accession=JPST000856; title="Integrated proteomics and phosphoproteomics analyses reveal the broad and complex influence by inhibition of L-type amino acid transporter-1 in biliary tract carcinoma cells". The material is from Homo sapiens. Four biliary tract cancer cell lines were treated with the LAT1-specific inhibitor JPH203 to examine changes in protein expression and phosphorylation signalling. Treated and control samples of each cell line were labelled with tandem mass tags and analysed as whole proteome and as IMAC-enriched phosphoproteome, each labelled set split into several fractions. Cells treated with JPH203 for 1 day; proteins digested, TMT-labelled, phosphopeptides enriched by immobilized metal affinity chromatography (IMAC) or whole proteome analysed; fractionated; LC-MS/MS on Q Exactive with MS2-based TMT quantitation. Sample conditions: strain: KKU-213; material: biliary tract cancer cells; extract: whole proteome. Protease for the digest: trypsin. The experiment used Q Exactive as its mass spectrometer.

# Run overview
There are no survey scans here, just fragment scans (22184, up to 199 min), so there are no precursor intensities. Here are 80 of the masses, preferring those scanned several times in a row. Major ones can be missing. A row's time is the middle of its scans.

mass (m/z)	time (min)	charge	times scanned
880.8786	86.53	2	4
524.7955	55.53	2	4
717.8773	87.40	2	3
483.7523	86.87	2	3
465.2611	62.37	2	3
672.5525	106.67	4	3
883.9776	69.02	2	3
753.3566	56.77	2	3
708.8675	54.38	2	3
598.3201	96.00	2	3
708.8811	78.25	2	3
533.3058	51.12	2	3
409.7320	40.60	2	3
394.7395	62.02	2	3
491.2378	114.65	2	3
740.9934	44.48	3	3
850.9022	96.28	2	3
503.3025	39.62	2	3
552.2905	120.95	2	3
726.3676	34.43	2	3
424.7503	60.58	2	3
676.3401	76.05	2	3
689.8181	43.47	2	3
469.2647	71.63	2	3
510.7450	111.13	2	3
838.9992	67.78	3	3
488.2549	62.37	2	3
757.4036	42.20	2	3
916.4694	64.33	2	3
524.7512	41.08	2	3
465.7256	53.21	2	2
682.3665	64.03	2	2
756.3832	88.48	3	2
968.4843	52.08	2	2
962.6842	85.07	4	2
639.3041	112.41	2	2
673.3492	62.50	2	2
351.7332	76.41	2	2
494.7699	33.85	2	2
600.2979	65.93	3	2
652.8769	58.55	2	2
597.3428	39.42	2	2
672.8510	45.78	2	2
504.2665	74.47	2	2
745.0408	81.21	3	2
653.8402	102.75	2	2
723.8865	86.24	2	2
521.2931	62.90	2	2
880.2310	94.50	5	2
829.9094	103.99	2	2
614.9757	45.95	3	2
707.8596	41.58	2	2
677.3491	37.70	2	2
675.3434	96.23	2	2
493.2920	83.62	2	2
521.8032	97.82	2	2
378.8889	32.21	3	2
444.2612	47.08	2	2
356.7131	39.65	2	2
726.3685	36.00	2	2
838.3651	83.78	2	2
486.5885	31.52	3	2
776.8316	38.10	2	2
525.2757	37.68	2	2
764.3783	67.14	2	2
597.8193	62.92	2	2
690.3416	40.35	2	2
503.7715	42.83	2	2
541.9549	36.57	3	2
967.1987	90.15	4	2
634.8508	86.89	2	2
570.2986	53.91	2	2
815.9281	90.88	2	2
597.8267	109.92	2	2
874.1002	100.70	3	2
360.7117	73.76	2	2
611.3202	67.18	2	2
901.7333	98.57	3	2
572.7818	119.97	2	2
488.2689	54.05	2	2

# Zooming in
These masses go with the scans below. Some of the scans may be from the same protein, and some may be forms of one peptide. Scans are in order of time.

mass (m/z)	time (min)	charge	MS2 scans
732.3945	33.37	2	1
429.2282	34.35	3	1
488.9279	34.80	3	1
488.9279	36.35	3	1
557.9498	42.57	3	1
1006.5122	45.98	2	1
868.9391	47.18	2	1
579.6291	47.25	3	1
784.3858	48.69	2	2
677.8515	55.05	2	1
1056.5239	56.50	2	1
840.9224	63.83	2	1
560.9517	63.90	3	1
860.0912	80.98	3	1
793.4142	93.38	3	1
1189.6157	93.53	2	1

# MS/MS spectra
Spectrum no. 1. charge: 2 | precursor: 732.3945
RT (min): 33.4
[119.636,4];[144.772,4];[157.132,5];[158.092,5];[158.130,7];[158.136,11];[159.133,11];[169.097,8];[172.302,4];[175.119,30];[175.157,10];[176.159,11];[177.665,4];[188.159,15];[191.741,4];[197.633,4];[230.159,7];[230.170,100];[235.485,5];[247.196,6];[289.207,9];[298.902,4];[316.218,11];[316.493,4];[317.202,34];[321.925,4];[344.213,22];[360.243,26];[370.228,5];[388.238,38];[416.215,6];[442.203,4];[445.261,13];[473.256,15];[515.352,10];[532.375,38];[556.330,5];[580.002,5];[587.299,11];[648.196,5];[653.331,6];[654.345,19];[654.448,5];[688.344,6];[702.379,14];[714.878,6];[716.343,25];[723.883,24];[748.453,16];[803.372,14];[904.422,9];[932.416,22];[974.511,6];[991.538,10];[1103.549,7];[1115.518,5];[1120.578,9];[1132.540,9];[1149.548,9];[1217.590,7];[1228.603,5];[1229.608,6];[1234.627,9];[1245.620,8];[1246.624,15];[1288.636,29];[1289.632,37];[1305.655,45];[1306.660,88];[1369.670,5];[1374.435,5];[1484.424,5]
First choice: (+229.16)-NENESEK(+229.16)R (confident)
From: Eukaryotic translation initiation factor 1A, Y-chromosomal (EIF1AY, O14602) (or a close relative)
Assigned peaks:
158.092: y1-17
175.119: y1
230.170: cleaved tag
316.218: a1
344.213: b1
445.261: a2
473.256: b2
515.352: y2-17
532.375: y2
587.299: b3
688.344: a4
716.343: b4
723.883: parent-17(2+)
748.453: y4
803.372: b5
904.422: a6
932.416: b6
974.511: y6-17
991.538: y6
1103.549: y7-17
1120.578: y7

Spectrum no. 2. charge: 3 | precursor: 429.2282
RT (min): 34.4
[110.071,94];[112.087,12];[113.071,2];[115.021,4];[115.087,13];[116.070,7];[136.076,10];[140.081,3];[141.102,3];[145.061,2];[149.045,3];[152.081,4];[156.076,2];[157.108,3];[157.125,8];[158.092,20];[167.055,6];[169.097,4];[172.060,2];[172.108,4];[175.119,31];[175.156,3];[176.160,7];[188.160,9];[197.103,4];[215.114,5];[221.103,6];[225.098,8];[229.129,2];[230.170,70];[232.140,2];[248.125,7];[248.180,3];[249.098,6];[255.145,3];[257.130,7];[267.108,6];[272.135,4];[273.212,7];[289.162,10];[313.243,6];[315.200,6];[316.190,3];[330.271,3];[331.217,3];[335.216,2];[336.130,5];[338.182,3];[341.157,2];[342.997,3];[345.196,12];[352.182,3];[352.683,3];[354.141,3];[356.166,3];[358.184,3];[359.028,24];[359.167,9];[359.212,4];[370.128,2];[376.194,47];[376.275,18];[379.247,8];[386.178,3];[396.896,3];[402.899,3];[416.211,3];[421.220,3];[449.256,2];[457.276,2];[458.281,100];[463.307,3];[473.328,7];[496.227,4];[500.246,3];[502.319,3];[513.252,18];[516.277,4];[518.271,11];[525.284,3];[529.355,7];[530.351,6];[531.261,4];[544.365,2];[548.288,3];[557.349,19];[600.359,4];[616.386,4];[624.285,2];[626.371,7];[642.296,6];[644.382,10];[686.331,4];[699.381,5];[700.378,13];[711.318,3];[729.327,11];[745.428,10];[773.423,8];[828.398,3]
First choice: (+229.16)-K(+100.02)VSEHSGGR (probable)
From: Thioredoxin domain-containing protein 5 (TXNDC5, Q8NBS9)
Assigned peaks:
110.071: imm H
112.087: imm R-17
145.061: internal-SG
157.108: y1-18
158.092: y1-17
175.119: y1
197.103: internal-HS-28
215.114: y2-17
225.098: internal-HS
230.170: cleaved tag
232.140: y2
248.125: y5-18(2+)
249.098: internal-EH-18
257.130: y5(2+)
267.108: internal-EH
272.135: y3-17
289.162: y3
336.130: internal-SEH-18
354.141: internal-SEH
358.184: y4-18
359.167: y4-17
376.194: y4
458.281: b1
496.227: y5-17
513.252: y5
529.355: a2
557.349: b2
616.386: a3
624.285: y6-18
626.371: b3-18
642.296: y6
644.382: b3
711.318: y7-18
729.327: y7
745.428: a4
773.423: b4
828.398: y8

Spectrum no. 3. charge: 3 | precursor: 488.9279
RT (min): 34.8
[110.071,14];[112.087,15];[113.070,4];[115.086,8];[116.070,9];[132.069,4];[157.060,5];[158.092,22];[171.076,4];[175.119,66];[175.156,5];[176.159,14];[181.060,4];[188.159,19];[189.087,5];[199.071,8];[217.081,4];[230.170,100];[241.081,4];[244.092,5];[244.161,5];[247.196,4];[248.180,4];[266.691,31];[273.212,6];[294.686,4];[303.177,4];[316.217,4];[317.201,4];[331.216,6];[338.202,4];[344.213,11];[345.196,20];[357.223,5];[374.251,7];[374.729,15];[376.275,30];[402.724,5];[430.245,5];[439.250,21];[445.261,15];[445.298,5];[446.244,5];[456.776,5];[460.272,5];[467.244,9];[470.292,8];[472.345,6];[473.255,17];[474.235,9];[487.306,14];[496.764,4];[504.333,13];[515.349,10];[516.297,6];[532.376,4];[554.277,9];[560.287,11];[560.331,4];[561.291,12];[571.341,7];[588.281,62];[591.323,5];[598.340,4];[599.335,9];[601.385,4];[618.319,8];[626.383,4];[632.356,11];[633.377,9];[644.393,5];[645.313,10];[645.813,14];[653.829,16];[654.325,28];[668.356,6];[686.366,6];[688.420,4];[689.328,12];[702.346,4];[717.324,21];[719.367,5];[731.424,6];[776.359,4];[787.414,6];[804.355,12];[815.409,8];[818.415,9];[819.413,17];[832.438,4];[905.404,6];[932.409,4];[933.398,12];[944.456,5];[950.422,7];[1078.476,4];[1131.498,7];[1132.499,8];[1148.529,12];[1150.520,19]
Against scan 1, the neutral mass is about 0.99 Da heavier. Recurring here: that scan's b1, b2, y1 and y2. Moved by the same mass: that scan's b3 to 588.281, b4 to 717.324, b5 to 804.355, b6 to 933.398.
First choice: (+229.16)-NEN(+0.98)ESEK(+229.16)R (probable); or (+229.16)-N(+0.98)ENESEK(+229.16)R (unlikely)
Positional isomers that this scan does not fully resolve.
From: Eukaryotic translation initiation factor 1A, Y-chromosomal (EIF1AY, O14602) (or a close relative)
Assigned peaks (first sequence):
112.087: imm R-17
158.092: y1-17
175.119: y1
230.170: cleaved tag
266.691: y2(2+)
316.217: a1
331.216: y3(2+)
344.213: b1
374.729: y4(2+)
430.245: y5-18(2+)
439.250: y5(2+)
445.261: a2
473.255: b2
496.764: y6(2+)
515.349: y2-17
532.376: y2
560.287: a3
588.281: b3
644.393: y3-17
689.328: a4
717.324: b4
731.424: y4-17
776.359: a5
804.355: b5
905.404: a6
933.398: b6

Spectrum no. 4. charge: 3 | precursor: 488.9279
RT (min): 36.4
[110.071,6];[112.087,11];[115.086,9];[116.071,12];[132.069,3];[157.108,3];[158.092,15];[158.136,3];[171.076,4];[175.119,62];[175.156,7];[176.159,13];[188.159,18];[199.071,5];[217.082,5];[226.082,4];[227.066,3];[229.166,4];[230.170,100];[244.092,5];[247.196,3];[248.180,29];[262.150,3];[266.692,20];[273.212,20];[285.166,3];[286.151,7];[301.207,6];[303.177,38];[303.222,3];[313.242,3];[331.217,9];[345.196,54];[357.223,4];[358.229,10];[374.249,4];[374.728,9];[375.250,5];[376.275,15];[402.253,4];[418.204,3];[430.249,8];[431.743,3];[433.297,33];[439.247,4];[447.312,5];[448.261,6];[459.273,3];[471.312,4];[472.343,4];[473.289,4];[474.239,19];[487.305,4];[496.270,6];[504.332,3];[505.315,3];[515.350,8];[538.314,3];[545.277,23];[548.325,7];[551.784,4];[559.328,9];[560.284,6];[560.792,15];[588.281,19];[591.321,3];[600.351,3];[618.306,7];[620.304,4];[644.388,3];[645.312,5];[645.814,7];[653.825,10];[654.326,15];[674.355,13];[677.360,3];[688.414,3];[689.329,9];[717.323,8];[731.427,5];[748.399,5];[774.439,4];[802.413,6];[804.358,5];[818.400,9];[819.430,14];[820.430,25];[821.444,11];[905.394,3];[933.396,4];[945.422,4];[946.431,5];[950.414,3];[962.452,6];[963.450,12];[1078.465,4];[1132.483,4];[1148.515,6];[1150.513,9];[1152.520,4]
The same precursor as scan 3, but 2 min later. A modification may sit on another residue here, which would move the fragments between the two sites. Shared peaks include that scan's b4, b5, b6, y1, y2(2+), y3(2+), y4(2+) and y5(2+).
First choice: (+229.16)-N(+0.98)ENESEK(+229.16)R (confident)
From: Eukaryotic translation initiation factor 1A, Y-chromosomal (EIF1AY, O14602) (or a close relative)
Assigned peaks:
112.087: imm R-17
157.108: y1-18
158.092: y1-17
175.119: y1
230.170: cleaved tag
266.692: y2(2+)
331.217: y3(2+)
345.196: b1
374.728: y4(2+)
439.247: y5(2+)
474.239: b2
496.270: y6(2+)
515.350: y2-17
551.784: y7-18(2+)
560.284: a3
560.792: y7(2+)
588.281: b3
644.388: y3-17
689.329: a4
717.323: b4
731.427: y4-17
804.358: b5
933.396: b6

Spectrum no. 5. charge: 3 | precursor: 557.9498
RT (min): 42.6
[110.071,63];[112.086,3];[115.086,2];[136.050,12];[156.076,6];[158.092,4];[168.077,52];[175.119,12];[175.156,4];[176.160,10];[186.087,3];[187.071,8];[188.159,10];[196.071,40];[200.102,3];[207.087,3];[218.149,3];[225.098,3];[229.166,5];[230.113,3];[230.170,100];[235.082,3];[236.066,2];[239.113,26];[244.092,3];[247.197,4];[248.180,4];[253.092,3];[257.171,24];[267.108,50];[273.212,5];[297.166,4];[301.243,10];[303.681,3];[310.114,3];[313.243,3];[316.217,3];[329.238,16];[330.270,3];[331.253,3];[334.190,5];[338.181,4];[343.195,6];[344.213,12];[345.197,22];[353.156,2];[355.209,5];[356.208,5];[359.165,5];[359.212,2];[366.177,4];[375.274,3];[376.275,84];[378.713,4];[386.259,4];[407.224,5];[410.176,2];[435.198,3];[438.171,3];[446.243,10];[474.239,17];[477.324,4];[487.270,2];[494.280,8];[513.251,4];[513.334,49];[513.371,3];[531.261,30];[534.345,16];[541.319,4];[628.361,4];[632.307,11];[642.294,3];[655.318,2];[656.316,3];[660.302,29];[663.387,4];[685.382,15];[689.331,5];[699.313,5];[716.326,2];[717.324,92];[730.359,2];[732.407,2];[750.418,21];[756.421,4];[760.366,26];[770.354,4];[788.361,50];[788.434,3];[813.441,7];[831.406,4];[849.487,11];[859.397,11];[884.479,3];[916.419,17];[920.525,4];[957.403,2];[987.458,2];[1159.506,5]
First choice: (+229.16)-DEGEGAAGAGDHK(+229.16) (confident)
From: A-kinase anchor protein 12 (AKAP12, Q02952)
Assigned peaks:
110.071: imm H
186.087: internal-GAG
187.071: internal-EG
200.102: internal-GAA
225.098: internal-DH-28
230.170: cleaved tag
244.092: internal-GEG
253.092: internal-DH
257.171: y2(2+)
310.114: internal-GDH
334.190: y4-18(2+)
343.195: y4(2+)
345.197: b1
376.275: y1
378.713: y5(2+)
407.224: y6(2+)
446.243: a2
474.239: b2
513.251: b3-18
513.334: y2
531.261: b3
628.361: y3
632.307: a4
642.294: b4-18
655.318: y12-18(2+)
660.302: b4
685.382: y4
689.331: a5
699.313: b5-18
717.324: b5
756.421: y5
760.366: a6
770.354: b6-18
788.361: b6
813.441: y6
831.406: a7
859.397: b7
884.479: y7
916.419: b8
987.458: b9
1159.506: b11

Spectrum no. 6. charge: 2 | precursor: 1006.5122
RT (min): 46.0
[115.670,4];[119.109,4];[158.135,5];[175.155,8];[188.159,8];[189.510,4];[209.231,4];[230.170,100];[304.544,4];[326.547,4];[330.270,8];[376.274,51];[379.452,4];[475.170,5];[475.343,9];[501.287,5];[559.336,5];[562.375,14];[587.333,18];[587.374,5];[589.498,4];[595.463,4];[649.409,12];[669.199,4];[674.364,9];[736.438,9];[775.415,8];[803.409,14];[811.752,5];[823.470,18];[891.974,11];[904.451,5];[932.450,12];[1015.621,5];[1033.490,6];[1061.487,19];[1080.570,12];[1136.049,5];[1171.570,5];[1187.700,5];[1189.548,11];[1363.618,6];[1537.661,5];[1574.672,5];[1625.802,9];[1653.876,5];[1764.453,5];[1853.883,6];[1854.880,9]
First choice: NDK(+229.16)SEEEQSSSSVK(+229.16) (confident)
From: Heterogeneous nuclear ribonucleoproteins C1/C2 (HNRNPC, P07910)
Assigned peaks:
230.170: cleaved tag
376.274: y1
475.343: y2
559.336: a3
562.375: y3
587.333: b3
649.409: y4
674.364: b4
736.438: y5
775.415: a5
803.409: b5
823.470: y6
891.974: y12(2+)
904.451: a6
932.450: b6
1033.490: a7
1061.487: b7
1080.570: y8
1189.548: b8
1363.618: b10

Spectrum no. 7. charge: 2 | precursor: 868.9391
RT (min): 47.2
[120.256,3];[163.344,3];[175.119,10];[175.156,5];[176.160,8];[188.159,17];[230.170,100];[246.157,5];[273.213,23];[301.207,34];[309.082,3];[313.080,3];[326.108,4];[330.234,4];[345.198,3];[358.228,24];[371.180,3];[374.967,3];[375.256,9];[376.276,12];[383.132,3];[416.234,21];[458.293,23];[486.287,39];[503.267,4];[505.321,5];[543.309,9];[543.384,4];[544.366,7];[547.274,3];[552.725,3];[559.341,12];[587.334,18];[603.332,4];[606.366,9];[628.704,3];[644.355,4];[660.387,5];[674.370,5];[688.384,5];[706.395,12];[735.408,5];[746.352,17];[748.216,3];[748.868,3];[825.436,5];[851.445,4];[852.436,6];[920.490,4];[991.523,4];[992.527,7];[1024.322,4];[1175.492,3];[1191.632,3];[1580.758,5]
First choice: (+229.16)-ADSQDAGQETEK(+229.16) (confident)
From: A-kinase anchor protein 12 (AKAP12, Q02952)
Assigned peaks:
230.170: cleaved tag
273.213: a1
301.207: b1
376.276: y1
416.234: b2
503.267: b3
505.321: y2
606.366: y3
735.408: y4
746.352: b5
920.490: y6
991.523: y7

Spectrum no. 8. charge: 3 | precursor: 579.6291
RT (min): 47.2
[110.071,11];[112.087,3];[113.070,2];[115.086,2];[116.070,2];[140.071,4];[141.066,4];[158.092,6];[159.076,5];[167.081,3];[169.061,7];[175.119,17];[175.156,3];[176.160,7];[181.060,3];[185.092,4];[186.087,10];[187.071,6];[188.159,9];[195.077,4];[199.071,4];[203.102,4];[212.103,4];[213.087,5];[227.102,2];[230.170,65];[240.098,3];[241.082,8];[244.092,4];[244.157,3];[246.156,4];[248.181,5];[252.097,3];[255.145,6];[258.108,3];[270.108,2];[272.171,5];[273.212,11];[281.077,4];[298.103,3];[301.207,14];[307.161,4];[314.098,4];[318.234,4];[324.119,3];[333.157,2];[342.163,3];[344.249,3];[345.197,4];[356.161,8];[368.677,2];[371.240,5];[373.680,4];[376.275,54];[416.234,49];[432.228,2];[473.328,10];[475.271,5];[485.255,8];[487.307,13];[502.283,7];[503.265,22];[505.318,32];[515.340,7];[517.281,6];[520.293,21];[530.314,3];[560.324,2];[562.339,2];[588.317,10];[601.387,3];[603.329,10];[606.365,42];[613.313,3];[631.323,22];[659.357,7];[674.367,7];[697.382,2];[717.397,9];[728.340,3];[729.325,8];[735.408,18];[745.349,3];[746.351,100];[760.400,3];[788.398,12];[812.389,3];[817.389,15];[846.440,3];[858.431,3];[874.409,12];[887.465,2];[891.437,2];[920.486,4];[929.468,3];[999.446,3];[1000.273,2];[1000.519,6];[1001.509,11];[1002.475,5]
The same neutral mass as scan 7, in a different charge state and at about the same time. The peaks in common include that scan's b2, b3, b5, y1, y2, y3, y4 and y6.
First choice: (+229.16)-ADSQDAGQETEK(+229.16) (confident)
From: A-kinase anchor protein 12 (AKAP12, Q02952)
Assigned peaks:
158.092: internal-GQ-28
159.076: internal-DA-28
186.087: internal-GQ
187.071: internal-DA
230.170: cleaved tag
240.098: internal-QE-18
244.092: internal-QD
244.157: y2-18(2+)
258.108: internal-QE
273.212: a1
301.207: b1
376.275: y1
416.234: b2
475.271: a3
485.255: b3-18
487.307: y2-18
503.265: b3
505.318: y2
603.329: a4
606.365: y3
613.313: b4-18
631.323: b4
717.397: y4-18
728.340: b5-18
729.325: b5-17
735.408: y4
746.351: b5
817.389: b6
846.440: y5-17
874.409: b7
920.486: y6
1002.475: b8

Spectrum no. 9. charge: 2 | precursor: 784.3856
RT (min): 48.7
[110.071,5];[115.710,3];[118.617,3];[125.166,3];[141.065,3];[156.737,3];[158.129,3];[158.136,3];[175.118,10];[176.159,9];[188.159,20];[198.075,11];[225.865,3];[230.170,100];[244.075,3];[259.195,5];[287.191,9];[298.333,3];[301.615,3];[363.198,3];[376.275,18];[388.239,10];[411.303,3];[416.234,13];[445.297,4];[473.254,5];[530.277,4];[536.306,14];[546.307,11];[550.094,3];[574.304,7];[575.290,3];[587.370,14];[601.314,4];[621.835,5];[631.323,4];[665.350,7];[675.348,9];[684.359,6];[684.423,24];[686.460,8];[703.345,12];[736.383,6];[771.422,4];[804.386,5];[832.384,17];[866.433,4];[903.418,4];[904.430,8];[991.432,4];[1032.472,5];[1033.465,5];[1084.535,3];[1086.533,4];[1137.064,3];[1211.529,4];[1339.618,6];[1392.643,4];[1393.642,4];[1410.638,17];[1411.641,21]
First choice: (+229.16)-GEGTEEAEC(+57.02)K(+229.16) (confident)
From: A-kinase anchor protein 12 (AKAP12, Q02952)
Assigned peaks:
230.170: cleaved tag
259.195: a1
287.191: b1
376.275: y1
388.239: a2
416.234: b2
473.254: b3
536.306: y2
546.307: a4
574.304: b4
665.350: y3
675.348: a5
703.345: b5
736.383: y4
832.384: b6
903.418: b7
1032.472: b8

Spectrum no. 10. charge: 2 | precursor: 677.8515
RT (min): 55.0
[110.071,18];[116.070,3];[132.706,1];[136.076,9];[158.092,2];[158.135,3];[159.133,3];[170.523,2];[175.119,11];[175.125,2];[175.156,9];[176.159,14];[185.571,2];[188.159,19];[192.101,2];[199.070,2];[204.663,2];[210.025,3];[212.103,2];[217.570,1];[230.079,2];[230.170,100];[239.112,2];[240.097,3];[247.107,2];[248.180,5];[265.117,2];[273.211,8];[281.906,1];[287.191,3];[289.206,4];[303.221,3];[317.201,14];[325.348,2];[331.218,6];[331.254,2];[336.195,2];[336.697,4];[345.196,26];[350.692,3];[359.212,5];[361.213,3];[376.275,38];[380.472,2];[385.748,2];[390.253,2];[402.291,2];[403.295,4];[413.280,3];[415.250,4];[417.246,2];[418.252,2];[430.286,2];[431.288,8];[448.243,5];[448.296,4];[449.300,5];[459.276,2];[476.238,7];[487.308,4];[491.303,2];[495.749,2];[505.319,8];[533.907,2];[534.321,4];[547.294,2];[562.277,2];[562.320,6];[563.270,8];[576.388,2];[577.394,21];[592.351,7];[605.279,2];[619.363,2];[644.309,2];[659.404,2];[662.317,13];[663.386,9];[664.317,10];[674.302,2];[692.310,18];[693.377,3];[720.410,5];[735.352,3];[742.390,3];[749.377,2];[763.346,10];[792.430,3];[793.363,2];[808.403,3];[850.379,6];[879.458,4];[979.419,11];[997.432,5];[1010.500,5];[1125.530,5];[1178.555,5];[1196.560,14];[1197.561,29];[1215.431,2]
First choice: (+229.16)-DMSEASEK(+229.16) (confident)
From: A-kinase anchor protein 12 (AKAP12, Q02952)
Assigned peaks:
230.170: cleaved tag
317.201: a1
345.196: b1
376.275: y1
448.243: a2
476.238: b2
487.308: y2-18
505.319: y2
563.270: b3
592.351: y3
663.386: y4
664.317: a4
674.302: b4-18
692.310: b4
735.352: a5
763.346: b5
792.430: y5
850.379: b6
879.458: y6
979.419: b7
1010.500: y7

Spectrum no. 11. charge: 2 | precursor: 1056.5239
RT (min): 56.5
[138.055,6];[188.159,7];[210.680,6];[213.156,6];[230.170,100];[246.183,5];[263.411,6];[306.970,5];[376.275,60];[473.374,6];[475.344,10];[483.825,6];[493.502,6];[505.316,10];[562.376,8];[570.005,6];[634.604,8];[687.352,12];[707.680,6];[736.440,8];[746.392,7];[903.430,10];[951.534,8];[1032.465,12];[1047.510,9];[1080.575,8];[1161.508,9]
Against scan 6, this peptide measures about 100.02 Da heavier. Recurring here: scan 6's y1, y2, y3, y5 and y8. Moved by the same mass: scan 6's b3 to 687.352, b5 to 903.430, b6 to 1032.465, b7 to 1161.508.
First choice: (+229.16)-NDK(+100.02)SEEEQSSSSVK(+229.16) (probable)
From: Heterogeneous nuclear ribonucleoproteins C1/C2 (HNRNPC, P07910)
Assigned peaks:
230.170: cleaved tag
376.275: y1
475.344: y2
562.376: y3
687.352: b3
736.440: y5
903.430: b5
951.534: y7
1032.465: b6
1047.510: parent-18(2+)
1080.575: y8
1161.508: b7

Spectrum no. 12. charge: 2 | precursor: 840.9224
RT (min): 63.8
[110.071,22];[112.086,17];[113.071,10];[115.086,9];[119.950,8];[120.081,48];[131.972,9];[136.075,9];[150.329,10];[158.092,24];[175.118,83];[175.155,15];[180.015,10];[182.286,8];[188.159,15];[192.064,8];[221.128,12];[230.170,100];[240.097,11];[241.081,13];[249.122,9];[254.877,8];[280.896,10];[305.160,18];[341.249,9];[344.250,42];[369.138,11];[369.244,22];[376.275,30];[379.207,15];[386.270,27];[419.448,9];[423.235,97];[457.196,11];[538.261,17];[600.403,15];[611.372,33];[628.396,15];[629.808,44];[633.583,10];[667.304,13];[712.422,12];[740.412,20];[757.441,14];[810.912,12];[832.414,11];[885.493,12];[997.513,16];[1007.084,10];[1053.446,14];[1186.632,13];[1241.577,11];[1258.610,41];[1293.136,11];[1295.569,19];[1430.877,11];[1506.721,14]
First choice: (+229.16)-RLEEQEEDTFR (confident)
From: ATPase family AAA domain-containing protein 2 (ATAD2, Q6PL18)
Assigned peaks:
112.086: imm R-17
120.081: imm F
158.092: y1-17
175.118: y1
221.128: internal-TF-28
230.170: cleaved tag
249.122: internal-TF
305.160: y2-17
386.270: b1
423.235: y3
538.261: y4
600.403: a3
611.372: b3-17
628.396: b3
629.808: b8(2+)
667.304: y5
740.412: b4-17
757.441: b4
832.414: parent-17(2+)
885.493: b5
997.513: b6-17
1053.446: y8
1241.577: b8-17
1258.610: b8
1295.569: y10
1506.721: b10

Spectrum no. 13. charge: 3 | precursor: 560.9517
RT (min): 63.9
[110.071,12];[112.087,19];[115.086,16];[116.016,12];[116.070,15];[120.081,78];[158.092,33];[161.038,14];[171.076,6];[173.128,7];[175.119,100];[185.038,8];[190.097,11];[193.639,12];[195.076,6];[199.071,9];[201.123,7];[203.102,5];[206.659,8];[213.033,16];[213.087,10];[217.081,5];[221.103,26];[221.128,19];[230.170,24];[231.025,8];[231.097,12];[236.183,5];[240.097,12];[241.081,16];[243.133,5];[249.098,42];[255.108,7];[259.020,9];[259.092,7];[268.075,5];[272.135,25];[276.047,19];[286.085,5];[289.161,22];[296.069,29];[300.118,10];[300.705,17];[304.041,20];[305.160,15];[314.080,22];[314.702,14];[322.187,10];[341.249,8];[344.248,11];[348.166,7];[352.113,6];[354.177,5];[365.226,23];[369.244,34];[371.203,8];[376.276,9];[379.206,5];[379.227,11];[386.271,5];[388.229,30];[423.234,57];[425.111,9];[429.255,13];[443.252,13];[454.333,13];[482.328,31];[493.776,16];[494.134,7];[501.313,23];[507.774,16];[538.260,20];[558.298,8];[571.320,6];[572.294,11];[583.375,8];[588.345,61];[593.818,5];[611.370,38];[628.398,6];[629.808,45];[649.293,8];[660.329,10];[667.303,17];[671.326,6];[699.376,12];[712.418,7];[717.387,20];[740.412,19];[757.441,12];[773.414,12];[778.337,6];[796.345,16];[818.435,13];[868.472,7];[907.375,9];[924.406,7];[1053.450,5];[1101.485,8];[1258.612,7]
Same neutral mass as scan 12, in a different charge state and at about the same time. Recurring here: scan 12's b4, b8, b8(2+), y1, y3, y4, y5 and y8.
First choice: (+229.16)-RLEEQEEDTFR (confident)
From: ATPase family AAA domain-containing protein 2 (ATAD2, Q6PL18)
Assigned peaks:
112.087: imm R-17
120.081: imm F
158.092: y1-17
175.119: y1
193.639: b1(2+)
199.071: internal-DT-18
217.081: internal-DT
230.170: cleaved tag
231.097: internal-EE-28
241.081: internal-EE-18
243.133: internal-LE
259.092: internal-EE
305.160: y2-17
314.702: b3(2+)
322.187: y2
379.227: b4(2+)
386.271: b1
423.234: y3
443.252: b5(2+)
482.328: b2-17
507.774: b6(2+)
538.260: y4
572.294: b7(2+)
611.370: b3-17
628.398: b3
629.808: b8(2+)
649.293: y5-18
667.303: y5
671.326: b9-18(2+)
740.412: b4-17
757.441: b4
778.337: y6-18
796.345: y6
868.472: b5-17
907.375: y7-17
924.406: y7
1053.450: y8
1258.612: b8

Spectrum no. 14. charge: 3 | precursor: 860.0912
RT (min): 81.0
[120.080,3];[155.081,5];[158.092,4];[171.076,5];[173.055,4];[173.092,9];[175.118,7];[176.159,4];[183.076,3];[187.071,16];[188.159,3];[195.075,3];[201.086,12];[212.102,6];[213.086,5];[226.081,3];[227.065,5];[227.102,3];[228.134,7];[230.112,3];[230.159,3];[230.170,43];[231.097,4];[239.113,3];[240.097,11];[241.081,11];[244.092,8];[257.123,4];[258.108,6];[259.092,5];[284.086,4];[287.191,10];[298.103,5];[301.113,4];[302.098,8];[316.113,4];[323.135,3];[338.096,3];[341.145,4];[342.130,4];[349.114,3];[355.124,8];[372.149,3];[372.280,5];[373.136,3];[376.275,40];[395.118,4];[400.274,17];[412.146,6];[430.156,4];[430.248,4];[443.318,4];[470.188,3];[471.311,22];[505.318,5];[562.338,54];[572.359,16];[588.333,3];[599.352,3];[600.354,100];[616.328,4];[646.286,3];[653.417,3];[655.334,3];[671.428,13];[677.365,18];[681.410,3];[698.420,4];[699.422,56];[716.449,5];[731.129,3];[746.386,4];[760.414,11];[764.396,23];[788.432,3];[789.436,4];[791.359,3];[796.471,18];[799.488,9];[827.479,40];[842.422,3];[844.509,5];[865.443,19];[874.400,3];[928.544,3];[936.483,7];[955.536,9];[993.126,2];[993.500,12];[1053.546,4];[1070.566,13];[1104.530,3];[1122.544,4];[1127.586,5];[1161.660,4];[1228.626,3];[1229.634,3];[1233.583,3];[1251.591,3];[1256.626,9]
First choice: (+229.16)-GLAEVQQDGEAEEGATSDGEK(+229.16) (confident)
From: A-kinase anchor protein 12 (AKAP12, Q02952)
Assigned peaks:
155.081: internal-AT-18
173.055: internal-DG
173.092: internal-AT
183.076: internal-AE-18
187.071: internal-GE
201.086: internal-AE
212.102: internal-GAT-18
228.134: internal-VQ
230.112: internal-GAT
230.170: cleaved tag
231.097: internal-EE-28
240.097: internal-GEA-18
241.081: internal-EE-18
244.092: internal-QD
257.123: internal-QQ
258.108: internal-GEA
259.092: internal-EE
284.086: internal-DGE-18
287.191: b1
298.103: internal-EEG-18
301.113: internal-QDG
302.098: internal-DGE
316.113: internal-EEG
372.149: internal-QQD
372.280: a2
373.136: internal-DGEA
376.275: y1
400.274: b2
430.156: internal-QDGE
443.318: a3
471.311: b3
505.318: y2
562.338: y3
572.359: a4
600.354: b4
671.428: a5
677.365: y4
681.410: b5-18
699.422: b5
746.386: y5-18
764.396: y5
799.488: a6
827.479: b6
865.443: y6
936.483: y7
955.536: b7
993.500: y8
1053.546: b8-17
1070.566: b8
1104.530: y9-18
1122.544: y9
1127.586: b9
1228.626: a10
1229.634: a10 M+1
1233.583: y10-18
1251.591: y10
1256.626: b10

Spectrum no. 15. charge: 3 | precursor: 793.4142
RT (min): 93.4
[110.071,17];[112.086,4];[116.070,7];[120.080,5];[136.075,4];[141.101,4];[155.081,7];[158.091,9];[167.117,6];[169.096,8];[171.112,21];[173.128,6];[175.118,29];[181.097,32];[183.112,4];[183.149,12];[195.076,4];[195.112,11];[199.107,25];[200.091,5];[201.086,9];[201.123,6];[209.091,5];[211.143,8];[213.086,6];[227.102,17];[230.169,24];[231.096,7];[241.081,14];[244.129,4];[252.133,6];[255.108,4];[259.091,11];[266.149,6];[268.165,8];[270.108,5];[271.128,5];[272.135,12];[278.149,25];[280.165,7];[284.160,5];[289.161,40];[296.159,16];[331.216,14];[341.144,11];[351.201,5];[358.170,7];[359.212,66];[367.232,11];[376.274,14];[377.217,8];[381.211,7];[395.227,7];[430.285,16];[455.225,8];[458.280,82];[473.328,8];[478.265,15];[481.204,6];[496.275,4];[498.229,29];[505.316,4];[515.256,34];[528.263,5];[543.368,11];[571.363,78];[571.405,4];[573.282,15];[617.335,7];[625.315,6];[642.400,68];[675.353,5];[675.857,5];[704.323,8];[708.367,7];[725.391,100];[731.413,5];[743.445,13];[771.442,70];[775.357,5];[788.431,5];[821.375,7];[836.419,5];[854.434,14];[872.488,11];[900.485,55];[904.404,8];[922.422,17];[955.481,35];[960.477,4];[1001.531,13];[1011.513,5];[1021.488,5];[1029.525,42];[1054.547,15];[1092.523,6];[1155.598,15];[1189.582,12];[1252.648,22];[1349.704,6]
First choice: (+229.16)-EVIAEEEPPTVTEPLPENR (confident)
From: A-kinase anchor protein 12 (AKAP12, Q02952)
Assigned peaks:
112.086: imm R-17
158.091: y1-17
167.117: internal-PP-28
171.112: internal-PT-28
173.128: internal-TV-28
175.118: y1
181.097: internal-PT-18
183.112: internal-TV-18
183.149: internal-PL-28
195.112: internal-PP
199.107: internal-PT
201.086: internal-AE
201.123: internal-TV
209.091: internal-EP-18
211.143: internal-PL
213.086: internal-TE-18
227.102: internal-EP
230.169: cleaved tag
231.096: internal-TE
241.081: internal-EE-18
259.091: internal-EE
272.135: y2-17
278.149: internal-PPT-18
289.161: y2
296.159: internal-PPT
331.216: a1
341.144: internal-PEN
359.212: b1
395.227: internal-PPTV
430.285: a2
458.280: b2
496.275: internal-PPTVT
498.229: y4-17
515.256: y4
528.263: internal-PTVTE
543.368: a3
571.363: b3
625.315: internal-PPTVTE
642.400: b4
675.353: y12(2+)
675.857: y12(2+) M+1
708.367: y6-17
725.391: y6
743.445: a5
771.442: b5
836.419: y7-18
854.434: y7
872.488: a6
900.485: b6
955.481: y8
1001.531: a7
1011.513: b7-18
1029.525: b7
1054.547: y9
1155.598: y10
1252.648: y11
1349.704: y12

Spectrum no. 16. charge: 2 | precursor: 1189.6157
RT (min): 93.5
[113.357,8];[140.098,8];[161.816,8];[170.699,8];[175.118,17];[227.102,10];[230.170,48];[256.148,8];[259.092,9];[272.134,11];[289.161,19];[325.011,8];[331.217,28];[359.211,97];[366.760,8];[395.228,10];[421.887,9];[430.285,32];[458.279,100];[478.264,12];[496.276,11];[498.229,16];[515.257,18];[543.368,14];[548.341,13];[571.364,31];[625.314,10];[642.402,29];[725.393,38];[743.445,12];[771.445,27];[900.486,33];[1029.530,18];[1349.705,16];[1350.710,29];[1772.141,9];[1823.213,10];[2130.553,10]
The same neutral mass as scan 15, in a different charge state and at about the same time. Recurring here: scan 15's b5, b6, b7, y1, y2, y4, y6 and y12.
First choice: (+229.16)-EVIAEEEPPTVTEPLPENR (confident)
From: A-kinase anchor protein 12 (AKAP12, Q02952)
Assigned peaks:
175.118: y1
227.102: internal-EP
230.170: cleaved tag
259.092: internal-EE
272.134: y2-17
289.161: y2
331.217: a1
359.211: b1
395.228: internal-PPTV
430.285: a2
458.279: b2
496.276: internal-PPTVT
498.229: y4-17
515.257: y4
543.368: a3
571.364: b3
625.314: internal-PPTVTE
642.402: b4
725.393: y6
743.445: a5
771.445: b5
900.486: b6
1029.530: b7
1349.705: y12

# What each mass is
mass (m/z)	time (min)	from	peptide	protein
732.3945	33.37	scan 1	(+229.16)-NENESEK(+229.16)R	EIF1AY (or a close relative)
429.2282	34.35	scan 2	(+229.16)-K(+100.02)VSEHSGGR	TXNDC5
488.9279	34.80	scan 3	(+229.16)-NEN(+0.98)ESEK(+229.16)R (site uncertain)	EIF1AY (or a close relative)
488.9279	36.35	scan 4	(+229.16)-N(+0.98)ENESEK(+229.16)R	EIF1AY (or a close relative)
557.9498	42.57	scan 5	(+229.16)-DEGEGAAGAGDHK(+229.16)	AKAP12
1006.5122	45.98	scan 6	NDK(+229.16)SEEEQSSSSVK(+229.16)	HNRNPC
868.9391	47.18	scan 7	(+229.16)-ADSQDAGQETEK(+229.16)	AKAP12
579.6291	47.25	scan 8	(+229.16)-ADSQDAGQETEK(+229.16)	AKAP12
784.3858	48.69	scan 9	(+229.16)-GEGTEEAEC(+57.02)K(+229.16)	AKAP12
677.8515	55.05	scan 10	(+229.16)-DMSEASEK(+229.16)	AKAP12
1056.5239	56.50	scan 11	(+229.16)-NDK(+100.02)SEEEQSSSSVK(+229.16)	HNRNPC
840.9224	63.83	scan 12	(+229.16)-RLEEQEEDTFR	ATAD2
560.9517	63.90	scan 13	(+229.16)-RLEEQEEDTFR	ATAD2
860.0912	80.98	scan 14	(+229.16)-GLAEVQQDGEAEEGATSDGEK(+229.16)	AKAP12
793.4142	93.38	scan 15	(+229.16)-EVIAEEEPPTVTEPLPENR	AKAP12
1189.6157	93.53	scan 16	(+229.16)-EVIAEEEPPTVTEPLPENR	AKAP12

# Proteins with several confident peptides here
- Scans 5, 7, 8, 9, 10, 14, 15 and 16: 6 peptides of A-kinase anchor protein 12 (AKAP12, Q02952). These scans cover residues 204-216, 582-602, 940-958, 1306-1315, 1585-1596 and 1633-1640 of its 1782 residues.